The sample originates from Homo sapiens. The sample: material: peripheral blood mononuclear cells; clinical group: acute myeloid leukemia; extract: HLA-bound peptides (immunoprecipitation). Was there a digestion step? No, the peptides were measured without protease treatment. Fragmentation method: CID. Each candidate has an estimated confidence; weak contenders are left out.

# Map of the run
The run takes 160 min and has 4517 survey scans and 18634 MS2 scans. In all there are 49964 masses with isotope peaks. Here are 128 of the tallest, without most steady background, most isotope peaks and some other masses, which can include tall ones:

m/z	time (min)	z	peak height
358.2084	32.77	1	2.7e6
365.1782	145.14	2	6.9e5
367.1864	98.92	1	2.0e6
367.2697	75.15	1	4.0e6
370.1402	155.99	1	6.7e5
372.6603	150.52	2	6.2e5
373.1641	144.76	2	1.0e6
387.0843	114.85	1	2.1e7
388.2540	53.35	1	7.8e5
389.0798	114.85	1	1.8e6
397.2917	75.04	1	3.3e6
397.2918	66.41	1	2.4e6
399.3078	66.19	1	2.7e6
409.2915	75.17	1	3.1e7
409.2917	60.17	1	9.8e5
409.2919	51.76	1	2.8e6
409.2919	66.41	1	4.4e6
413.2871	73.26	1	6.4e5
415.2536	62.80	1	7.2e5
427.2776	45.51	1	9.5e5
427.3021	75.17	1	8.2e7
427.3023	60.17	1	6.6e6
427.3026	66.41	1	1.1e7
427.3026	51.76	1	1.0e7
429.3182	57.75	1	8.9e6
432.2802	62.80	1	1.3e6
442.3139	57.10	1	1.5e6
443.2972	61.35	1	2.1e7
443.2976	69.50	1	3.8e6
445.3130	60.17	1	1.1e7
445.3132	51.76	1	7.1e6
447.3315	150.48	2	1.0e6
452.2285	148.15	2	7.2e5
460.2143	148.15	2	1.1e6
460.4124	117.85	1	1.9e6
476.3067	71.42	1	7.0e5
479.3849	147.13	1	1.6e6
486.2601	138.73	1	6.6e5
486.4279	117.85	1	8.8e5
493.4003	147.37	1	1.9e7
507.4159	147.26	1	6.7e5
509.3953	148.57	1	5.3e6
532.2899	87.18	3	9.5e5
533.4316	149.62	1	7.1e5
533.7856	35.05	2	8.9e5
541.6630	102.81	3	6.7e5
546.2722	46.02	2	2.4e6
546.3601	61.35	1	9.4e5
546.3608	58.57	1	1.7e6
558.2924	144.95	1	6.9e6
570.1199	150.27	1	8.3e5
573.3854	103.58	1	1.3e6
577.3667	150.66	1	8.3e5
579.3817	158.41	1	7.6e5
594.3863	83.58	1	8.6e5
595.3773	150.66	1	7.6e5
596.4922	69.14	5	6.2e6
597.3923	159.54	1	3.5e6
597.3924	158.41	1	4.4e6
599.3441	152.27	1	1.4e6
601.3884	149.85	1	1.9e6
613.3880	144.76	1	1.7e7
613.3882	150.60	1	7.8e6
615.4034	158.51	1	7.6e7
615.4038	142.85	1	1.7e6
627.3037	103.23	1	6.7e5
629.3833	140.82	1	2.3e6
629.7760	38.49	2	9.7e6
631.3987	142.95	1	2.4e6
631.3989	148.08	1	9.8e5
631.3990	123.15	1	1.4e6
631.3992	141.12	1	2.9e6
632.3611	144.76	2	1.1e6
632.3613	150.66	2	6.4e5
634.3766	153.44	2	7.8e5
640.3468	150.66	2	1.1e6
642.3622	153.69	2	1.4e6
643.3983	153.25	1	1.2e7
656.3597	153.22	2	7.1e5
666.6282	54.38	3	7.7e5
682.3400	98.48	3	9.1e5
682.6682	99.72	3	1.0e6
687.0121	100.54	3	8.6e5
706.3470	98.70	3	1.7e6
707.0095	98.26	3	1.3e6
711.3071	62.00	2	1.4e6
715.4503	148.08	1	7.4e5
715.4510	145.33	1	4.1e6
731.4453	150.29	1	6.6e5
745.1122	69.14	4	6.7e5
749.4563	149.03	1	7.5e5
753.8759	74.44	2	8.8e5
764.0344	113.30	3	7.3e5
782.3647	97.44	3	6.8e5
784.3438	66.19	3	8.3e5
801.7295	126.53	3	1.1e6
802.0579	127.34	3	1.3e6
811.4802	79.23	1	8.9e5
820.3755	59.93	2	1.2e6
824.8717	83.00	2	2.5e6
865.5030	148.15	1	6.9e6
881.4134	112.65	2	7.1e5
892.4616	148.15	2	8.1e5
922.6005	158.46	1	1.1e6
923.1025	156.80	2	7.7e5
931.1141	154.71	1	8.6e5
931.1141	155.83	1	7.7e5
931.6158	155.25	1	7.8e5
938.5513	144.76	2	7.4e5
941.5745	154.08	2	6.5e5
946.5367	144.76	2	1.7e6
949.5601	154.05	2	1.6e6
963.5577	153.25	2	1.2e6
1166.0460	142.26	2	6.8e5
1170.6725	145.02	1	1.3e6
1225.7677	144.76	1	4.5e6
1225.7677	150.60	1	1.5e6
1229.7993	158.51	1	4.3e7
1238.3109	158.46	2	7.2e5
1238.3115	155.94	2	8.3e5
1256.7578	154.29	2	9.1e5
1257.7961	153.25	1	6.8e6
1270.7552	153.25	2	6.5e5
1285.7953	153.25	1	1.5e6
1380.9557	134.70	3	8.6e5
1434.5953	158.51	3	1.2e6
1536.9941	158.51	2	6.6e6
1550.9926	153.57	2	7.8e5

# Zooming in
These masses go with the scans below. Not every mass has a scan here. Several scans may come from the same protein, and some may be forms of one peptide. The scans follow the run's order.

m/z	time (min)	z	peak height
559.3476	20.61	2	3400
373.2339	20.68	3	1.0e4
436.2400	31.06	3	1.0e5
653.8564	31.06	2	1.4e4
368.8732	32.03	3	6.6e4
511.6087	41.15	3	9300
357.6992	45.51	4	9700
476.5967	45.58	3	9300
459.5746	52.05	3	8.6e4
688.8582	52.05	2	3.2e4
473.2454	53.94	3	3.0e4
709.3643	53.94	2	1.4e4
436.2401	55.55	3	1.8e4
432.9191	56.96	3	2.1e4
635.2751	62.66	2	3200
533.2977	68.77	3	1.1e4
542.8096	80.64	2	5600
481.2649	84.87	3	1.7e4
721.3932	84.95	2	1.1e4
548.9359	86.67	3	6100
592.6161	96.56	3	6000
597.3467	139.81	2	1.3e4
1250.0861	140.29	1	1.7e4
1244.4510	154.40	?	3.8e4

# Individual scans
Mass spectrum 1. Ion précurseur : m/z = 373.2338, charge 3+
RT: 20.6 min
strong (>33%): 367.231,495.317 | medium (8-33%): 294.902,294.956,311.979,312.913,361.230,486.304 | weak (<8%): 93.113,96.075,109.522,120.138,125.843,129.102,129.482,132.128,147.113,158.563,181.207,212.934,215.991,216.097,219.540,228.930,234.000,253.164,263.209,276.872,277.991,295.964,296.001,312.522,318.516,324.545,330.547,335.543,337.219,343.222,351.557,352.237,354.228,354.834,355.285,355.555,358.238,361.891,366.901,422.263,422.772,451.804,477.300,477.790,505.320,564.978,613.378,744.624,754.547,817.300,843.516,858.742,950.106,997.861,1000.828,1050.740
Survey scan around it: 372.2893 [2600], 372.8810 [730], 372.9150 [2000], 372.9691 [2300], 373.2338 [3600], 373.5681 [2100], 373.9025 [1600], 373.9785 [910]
Likeliest peptide: GASLRKMVKK
P(correct): 0.90
Labelled peaks: 367.231 precursor-H2O^3; 495.317 y8^2; 486.304 b9^2; 451.804 y7^2; 129.102 y1-H2O; 354.228 y9^3; 330.547 y8^3; 477.790 b9-NH3^2; 147.113 y1; 253.164 y4^2; 216.097 b3; 505.320 y4; 613.378 b6

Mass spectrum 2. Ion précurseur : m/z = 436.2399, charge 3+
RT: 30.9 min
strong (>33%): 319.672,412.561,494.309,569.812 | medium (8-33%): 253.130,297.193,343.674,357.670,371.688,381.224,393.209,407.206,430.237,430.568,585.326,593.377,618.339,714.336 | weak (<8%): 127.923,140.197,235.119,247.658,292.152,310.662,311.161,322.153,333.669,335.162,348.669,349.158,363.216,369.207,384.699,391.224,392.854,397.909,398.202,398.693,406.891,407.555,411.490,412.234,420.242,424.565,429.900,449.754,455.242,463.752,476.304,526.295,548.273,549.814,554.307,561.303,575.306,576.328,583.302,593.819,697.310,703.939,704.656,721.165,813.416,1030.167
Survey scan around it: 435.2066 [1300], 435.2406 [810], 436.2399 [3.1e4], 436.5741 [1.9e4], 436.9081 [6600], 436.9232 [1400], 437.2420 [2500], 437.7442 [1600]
Likeliest peptide: APSRNGMVLKPH
P(correct): 0.99
Labelled peaks: 412.561 y11^3; 494.309 y4; 569.812 y10^2; 593.377 y5; 618.339 y11^2; 430.568 precursor-NH3^3; 407.206 b8^2; 253.130 y2; 357.670 b7^2; 297.193 y5^2; 381.224 y3; 430.237 precursor-H2O^3; 714.336 b7; 247.658 y4^2; 349.158 b7-NH3^2; 398.693 b8-NH3^2; 235.119 y2-H2O; 398.202 b8-H2O^2; 576.328 b11^2; 348.669 b7-H2O^2; 583.302 b6; 412.234 b4; 363.216 y3-H2O; 391.224 y7^2; 697.310 b7-NH3; 526.295 y9^2; 463.752 b9^2; 561.303 y10-NH3^2; 292.152 b6^2

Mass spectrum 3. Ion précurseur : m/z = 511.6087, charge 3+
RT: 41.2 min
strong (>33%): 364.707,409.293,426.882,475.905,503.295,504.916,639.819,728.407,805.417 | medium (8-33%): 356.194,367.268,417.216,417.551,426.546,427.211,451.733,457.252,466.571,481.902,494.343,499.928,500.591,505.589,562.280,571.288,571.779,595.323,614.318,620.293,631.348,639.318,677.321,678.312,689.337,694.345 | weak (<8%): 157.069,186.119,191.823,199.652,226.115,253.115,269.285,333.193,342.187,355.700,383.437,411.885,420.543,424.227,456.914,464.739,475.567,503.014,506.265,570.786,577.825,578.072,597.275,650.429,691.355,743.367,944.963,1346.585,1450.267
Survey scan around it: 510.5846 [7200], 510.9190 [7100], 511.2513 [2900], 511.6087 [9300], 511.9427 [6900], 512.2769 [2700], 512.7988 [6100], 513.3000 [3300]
Likeliest peptide: GMRGAFGKPQGTVAR
P(correct): 0.90
Labelled peaks: 364.707 y7^2; 805.417 b8; 728.407 y7; 503.295 y5; 677.321 b7; 620.293 b6; 356.194 y7-NH3^2; 631.348 y6; 451.733 b9^2; 355.700 y7-H2O^2; 333.193 internal FGK

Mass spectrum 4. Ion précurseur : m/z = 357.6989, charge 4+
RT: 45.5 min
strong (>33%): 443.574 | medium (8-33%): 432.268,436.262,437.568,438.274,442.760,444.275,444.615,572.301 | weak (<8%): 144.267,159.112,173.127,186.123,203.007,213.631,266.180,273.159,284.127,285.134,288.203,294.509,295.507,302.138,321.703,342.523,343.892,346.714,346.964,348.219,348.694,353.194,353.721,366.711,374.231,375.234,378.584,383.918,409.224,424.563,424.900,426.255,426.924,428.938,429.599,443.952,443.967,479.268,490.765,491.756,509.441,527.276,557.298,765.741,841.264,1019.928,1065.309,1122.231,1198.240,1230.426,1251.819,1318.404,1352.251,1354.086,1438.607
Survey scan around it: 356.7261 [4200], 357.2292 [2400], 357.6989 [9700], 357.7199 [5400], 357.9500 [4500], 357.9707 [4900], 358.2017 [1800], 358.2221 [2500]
Likeliest peptide: VGKYGTRYGASLR
P(correct): 0.99
Labelled peaks: 443.574 y12^3; 572.301 y10^2; 490.765 y9^2; 527.276 b10^2; 375.234 y3; 288.203 y2; 353.194 precursor-H2O^4; 424.900 y11^3 13C; 424.563 y11^3; 186.123 internal GK; 491.756 b9^2

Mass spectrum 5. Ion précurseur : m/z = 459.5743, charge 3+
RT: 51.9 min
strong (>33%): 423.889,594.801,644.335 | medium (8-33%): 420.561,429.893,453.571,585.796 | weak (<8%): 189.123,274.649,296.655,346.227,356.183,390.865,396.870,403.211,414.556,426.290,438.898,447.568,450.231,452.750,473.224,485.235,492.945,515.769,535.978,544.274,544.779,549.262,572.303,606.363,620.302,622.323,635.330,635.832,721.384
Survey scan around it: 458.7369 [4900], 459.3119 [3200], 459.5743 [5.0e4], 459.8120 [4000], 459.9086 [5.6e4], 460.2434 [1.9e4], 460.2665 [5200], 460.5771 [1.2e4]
Likeliest peptide: GMRGAFGKPQGTVA
P(correct): 0.99
Labelled peaks: 644.335 b13^2; 594.801 b12^2; 585.796 b12-H2O^2; 453.571 precursor-H2O^3; 635.832 b13-NH3^2; 403.211 b8^2; 635.330 b13-H2O^2; 515.769 b10^2; 189.123 y2; 572.303 y6; 452.750 y9^2; 544.779 b11^2 13C; 473.224 b5; 544.274 b11^2; 620.302 b6

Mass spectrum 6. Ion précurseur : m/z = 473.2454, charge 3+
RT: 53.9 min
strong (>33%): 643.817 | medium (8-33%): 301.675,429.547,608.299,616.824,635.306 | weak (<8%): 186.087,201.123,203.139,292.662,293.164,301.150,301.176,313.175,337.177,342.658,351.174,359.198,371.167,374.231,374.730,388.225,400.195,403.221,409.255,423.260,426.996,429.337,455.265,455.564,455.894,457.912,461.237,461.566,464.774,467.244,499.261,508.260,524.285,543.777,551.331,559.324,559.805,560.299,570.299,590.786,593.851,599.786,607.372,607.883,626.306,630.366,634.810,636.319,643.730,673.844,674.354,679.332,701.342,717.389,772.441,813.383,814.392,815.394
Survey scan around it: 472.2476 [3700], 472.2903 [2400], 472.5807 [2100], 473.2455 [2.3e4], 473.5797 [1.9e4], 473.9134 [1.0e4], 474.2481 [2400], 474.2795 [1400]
Likeliest peptide: ANNAKAMSARAEAI
P(correct): 0.99
Labelled peaks: 643.817 b13^2; 608.299 b12^2; 616.824 y12^2; 635.306 b13-NH3^2; 717.389 y7; 634.810 b13-H2O^2; 559.805 y11^2; 203.139 y2; 599.786 b12-NH3^2; 467.244 precursor-H2O^3; 673.844 y13^2; 630.366 y6; 359.198 y7^2; 543.777 b11^2; 186.087 b2; 559.324 y5; 508.260 b10^2; 524.285 y10^2; 351.174 b7^2; 701.342 b7; 371.167 b4; 570.299 b6; 499.261 b5; 342.658 b7-NH3^2; 403.221 y4

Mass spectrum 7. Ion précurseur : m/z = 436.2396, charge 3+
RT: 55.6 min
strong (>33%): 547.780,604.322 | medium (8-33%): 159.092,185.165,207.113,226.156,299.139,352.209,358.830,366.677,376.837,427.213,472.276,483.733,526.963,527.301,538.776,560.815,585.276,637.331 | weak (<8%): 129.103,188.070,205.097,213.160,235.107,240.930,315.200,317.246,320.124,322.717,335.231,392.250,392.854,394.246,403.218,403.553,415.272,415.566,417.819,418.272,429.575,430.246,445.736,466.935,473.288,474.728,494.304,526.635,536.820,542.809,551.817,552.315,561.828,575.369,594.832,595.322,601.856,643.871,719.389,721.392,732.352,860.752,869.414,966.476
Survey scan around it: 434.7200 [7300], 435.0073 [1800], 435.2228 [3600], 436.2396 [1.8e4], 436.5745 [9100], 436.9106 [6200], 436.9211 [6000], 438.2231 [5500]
Likeliest peptide: VLKPHFHKDW
P(correct): 0.99
Labelled peaks: 547.780 y8^2; 604.322 y9^2; 483.733 y7^2; 366.677 y5^2; 185.165 a2; 538.776 y8-H2O^2; 585.276 y4; 159.092 imm W; 226.156 internal KP; 403.553 y9^3 13C; 552.315 b9^2 13C; 551.817 b9^2; 213.160 b2; 575.369 b5; 403.218 y9^3; 494.304 b8^2; 966.476 y7; 474.728 y7-H2O^2; 869.414 y6; 430.246 b7^2; 595.322 y9-H2O^2; 205.097 y1; 320.124 y2; 542.809 b9-H2O^2; 732.352 y5

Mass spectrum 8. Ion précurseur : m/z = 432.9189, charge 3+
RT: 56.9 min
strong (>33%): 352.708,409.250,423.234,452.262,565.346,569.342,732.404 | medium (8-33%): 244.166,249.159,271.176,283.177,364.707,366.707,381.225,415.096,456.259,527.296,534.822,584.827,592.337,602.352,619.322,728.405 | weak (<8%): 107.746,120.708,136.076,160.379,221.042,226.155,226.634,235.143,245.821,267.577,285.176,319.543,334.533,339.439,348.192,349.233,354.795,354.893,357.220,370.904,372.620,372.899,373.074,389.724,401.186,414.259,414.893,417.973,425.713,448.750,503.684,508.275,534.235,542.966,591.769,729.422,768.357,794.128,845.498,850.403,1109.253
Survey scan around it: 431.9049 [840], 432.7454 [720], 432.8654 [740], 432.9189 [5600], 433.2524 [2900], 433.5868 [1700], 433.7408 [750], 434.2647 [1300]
Likeliest peptide: LDRLAYIAHPK
P(correct): 0.98
Labelled peaks: 452.262 y4; 565.346 y5; 732.404 b6; 569.342 b5; 283.177 y5^2; 364.707 y6^2; 244.166 y2; 527.296 b9^2; 366.707 b6^2; 592.337 y10^2; 728.405 y6; 381.225 y3; 456.259 internal DRLA; 534.822 y9^2; 348.192 internal LAY; 226.634 y4^2; 226.155 y2-H2O; 136.076 imm Y; 845.498 b7; 357.220 a3; 285.176 b5^2

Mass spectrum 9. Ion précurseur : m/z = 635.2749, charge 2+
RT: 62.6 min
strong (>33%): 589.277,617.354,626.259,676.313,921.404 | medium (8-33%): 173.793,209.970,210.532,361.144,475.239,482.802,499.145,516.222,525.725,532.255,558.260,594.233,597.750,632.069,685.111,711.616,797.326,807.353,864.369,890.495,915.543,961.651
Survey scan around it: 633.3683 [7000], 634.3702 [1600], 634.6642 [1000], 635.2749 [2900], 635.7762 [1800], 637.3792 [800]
Likeliest peptide: YGQGGMSGGGWRG
P(correct): 0.99
Labelled peaks: 921.404 y10; 676.313 y7; 626.259 precursor-H2O^2; 589.277 y6; 807.353 y8; 594.233 b6; 516.222 y11-H2O^2; 864.369 y9; 597.750 b12^2; 532.255 y5; 475.239 y4

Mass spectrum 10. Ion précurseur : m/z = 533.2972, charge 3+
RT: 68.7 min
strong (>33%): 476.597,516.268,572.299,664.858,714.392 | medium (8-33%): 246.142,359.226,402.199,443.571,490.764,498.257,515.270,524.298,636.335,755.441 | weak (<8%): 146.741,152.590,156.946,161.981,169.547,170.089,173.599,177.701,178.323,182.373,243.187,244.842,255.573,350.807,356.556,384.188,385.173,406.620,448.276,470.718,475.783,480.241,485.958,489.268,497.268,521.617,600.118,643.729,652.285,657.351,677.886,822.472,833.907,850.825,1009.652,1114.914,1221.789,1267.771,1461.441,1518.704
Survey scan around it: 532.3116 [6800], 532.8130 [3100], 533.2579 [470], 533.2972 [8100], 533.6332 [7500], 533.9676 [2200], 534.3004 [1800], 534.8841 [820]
Relative to scan 4, the neutral mass is about 170.10 Da heavier. The peaks in common include that scan's y9^2, y10^2 and y12^3.
Likeliest peptide: GIVGKYGTRYGASLR
P(correct): 0.90
Labelled peaks: 664.858 y12^2; 714.392 y13^2; 476.597 y13^3; 572.299 y10^2; 490.764 y9^2; 443.571 y12^3; 636.335 y11^2; 822.472 y7

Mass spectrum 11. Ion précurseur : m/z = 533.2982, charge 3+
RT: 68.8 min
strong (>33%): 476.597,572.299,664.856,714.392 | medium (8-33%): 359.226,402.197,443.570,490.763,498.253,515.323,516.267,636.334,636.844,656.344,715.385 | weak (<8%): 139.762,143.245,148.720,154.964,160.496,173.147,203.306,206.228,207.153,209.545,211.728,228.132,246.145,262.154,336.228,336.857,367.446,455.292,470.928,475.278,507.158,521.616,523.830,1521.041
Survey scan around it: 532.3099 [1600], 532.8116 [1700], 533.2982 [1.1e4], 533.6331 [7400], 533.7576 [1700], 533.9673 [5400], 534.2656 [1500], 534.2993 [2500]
The same precursor as scan 10 and at about the same time. Shared peaks include scan 10's y9^2, y10^2, y11^2, y12^2, y12^3, y13^2 and y13^3.
Likeliest peptide: GIVGKYGTRYGASLR
P(correct): 0.90
Labelled peaks: 664.856 y12^2; 714.392 y13^2; 476.597 y13^3; 572.299 y10^2; 490.763 y9^2; 656.344 y12-NH3^2; 636.334 y11^2; 443.570 y12^3; 455.292 b5

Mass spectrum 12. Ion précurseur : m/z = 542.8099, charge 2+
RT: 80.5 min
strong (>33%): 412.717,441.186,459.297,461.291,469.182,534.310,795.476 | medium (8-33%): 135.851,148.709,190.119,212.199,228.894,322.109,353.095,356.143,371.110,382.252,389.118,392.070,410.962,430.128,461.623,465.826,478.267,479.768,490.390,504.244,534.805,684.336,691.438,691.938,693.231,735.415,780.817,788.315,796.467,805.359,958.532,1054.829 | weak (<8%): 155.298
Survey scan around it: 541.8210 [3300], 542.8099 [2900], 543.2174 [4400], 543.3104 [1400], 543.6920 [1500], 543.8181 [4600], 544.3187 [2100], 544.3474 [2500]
Likeliest peptide: not identified

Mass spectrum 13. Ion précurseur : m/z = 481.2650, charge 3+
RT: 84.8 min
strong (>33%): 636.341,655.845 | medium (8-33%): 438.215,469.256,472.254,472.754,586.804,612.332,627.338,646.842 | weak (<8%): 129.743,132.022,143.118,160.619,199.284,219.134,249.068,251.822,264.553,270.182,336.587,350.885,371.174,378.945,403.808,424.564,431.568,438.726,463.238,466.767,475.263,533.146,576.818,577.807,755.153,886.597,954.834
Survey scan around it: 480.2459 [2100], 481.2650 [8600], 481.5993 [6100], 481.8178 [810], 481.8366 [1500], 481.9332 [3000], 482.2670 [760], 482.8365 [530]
Against scan 10, this peptide measures about 156.10 Da lighter. Moved by the same mass, divided by the ion's charge: scan 10's y12^2 to 586.804 (y11^2 here), y13^2 to 636.341 (y12^2 here), y13^3 to 424.564 (y12^3 here).
Likeliest peptide: GIVGKYGTRYGASL
P(correct): 0.90
Labelled peaks: 636.341 y12^2; 655.845 b13^2; 586.804 y11^2; 612.332 b12^2; 627.338 y12-H2O^2; 646.842 b13-H2O^2; 475.263 precursor-H2O^3; 219.134 y2; 577.807 y11-H2O^2; 424.564 y12^3; 270.182 b3; 576.818 b11^2; 143.118 a2; 466.767 b9^2

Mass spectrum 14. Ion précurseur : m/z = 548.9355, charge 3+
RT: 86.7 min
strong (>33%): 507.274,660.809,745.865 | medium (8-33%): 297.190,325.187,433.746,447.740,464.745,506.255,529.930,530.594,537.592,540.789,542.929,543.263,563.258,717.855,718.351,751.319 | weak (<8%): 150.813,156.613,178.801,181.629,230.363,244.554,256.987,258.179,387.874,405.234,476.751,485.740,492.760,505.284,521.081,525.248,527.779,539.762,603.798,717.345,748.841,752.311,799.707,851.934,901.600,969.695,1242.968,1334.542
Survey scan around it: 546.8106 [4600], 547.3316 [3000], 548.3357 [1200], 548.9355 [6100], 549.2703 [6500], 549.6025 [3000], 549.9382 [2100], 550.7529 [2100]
Likeliest peptide: GPGIDRLGGAGMERMGA
P(correct): 0.90
Labelled peaks: 660.809 y13^2; 745.865 y15^2; 751.319 y7; 529.930 y16^3; 563.258 y5; 447.740 b10^2; 297.190 a4; 543.263 precursor-NH3^3; 542.929 precursor-H2O^3; 325.187 b4; 717.345 y14^2; 525.248 y11^2

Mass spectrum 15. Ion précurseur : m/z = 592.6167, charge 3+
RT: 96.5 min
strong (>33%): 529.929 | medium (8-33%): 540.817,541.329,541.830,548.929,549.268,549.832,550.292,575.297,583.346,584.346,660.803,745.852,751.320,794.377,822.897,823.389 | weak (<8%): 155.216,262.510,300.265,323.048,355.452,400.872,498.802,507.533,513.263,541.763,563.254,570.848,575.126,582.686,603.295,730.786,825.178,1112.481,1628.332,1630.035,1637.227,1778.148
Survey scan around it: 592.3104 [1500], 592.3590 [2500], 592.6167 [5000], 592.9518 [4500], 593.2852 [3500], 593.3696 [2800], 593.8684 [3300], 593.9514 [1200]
Against scan 14, this peptide measures about 131.04 Da heavier. Recurring here: scan 14's y5, y7, y13^2, y15^2 and y16^3. Shifted by that mass, divided by the ion's charge: that scan's b10^2 to 513.263 (b11^2 here).
Likeliest peptide: MGPGIDRLGGAGMERMGA
P(correct): 0.90
Labelled peaks: 529.929 y16^3; 822.897 y17^2; 660.803 y13^2; 794.377 y16^2; 745.852 y15^2; 548.929 y17^3; 751.320 y7; 603.295 y12^2; 563.254 y5; 541.763 b12^2; 513.263 b11^2

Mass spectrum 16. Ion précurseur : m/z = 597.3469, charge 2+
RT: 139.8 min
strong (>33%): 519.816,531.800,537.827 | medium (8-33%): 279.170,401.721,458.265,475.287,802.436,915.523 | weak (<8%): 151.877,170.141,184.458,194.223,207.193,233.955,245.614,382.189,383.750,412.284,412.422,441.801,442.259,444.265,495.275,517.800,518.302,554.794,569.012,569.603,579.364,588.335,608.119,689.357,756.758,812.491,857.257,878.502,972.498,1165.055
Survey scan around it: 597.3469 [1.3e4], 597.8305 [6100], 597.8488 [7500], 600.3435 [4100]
Likeliest peptide: MIHLGHILFL
P(correct): 0.99
Labelled peaks: 531.800 b9^2; 915.523 b8; 279.170 y2; 475.287 y8^2; 458.265 b8^2; 802.436 b7; 401.721 b7^2; 812.491 y7; 588.335 precursor-H2O^2; 689.357 b6; 382.189 b3; 495.275 b4

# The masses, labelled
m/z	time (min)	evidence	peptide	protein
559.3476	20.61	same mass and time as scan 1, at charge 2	GASLRKMVKK	RPL37A
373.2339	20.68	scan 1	GASLRKMVKK	RPL37A
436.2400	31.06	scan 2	APSRNGMVLKPH	RPL13
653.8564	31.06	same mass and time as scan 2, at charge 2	APSRNGMVLKPH	RPL13
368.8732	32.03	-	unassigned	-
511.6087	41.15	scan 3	GMRGAFGKPQGTVAR	RPL10 (or a close relative)
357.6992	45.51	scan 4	VGKYGTRYGASLR	RPL37A
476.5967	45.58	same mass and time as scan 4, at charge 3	VGKYGTRYGASLR	RPL37A
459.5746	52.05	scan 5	GMRGAFGKPQGTVA	RPL10 (or a close relative)
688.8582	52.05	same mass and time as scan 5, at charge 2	GMRGAFGKPQGTVA	RPL10 (or a close relative)
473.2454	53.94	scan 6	ANNAKAMSARAEAI	RPL29
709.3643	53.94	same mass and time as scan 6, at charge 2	ANNAKAMSARAEAI	RPL29
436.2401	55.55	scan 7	VLKPHFHKDW	RPL13
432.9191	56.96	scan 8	LDRLAYIAHPK	RPL29
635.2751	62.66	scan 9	YGQGGMSGGGWRG	HNRNPH3
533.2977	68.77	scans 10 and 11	GIVGKYGTRYGASLR	RPL37A
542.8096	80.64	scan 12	unassigned	-
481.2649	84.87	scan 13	GIVGKYGTRYGASL	RPL37A
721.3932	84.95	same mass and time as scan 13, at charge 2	GIVGKYGTRYGASL	RPL37A
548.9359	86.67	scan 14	GPGIDRLGGAGMERMGA	HNRNPM
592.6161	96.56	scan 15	MGPGIDRLGGAGMERMGA	HNRNPM
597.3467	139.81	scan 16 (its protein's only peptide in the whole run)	MIHLGHILFL	HCST (rests on one peptide)
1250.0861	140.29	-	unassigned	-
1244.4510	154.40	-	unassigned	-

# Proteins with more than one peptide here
- Scans 1, 4, 10, 11 and 13: 4 peptides of Large ribosomal subunit protein eL43 (RPL37A, P61513). These scans cover residues 9-28 of its 92 residues.
- Scans 2 and 7: 2 peptides of Large ribosomal subunit protein eL13 (RPL13, P26373). These scans cover residues 2-18 of its 211 residues.
- Scans 3 and 5: 2 peptides of Large ribosomal subunit protein uL16 (RPL10, P27635). These scans cover residues 114-128 of its 214 residues. Each could also come from a close relative.
- Scans 6 and 8: 2 peptides of Large ribosomal subunit protein eL29 (RPL29, P47914). These scans cover residues 59-72 and 93-103 of its 159 residues.
- Scans 14 and 15: 2 peptides of Heterogeneous nuclear ribonucleoprotein M (HNRNPM, P52272). These scans cover residues 404-421 of its 730 residues.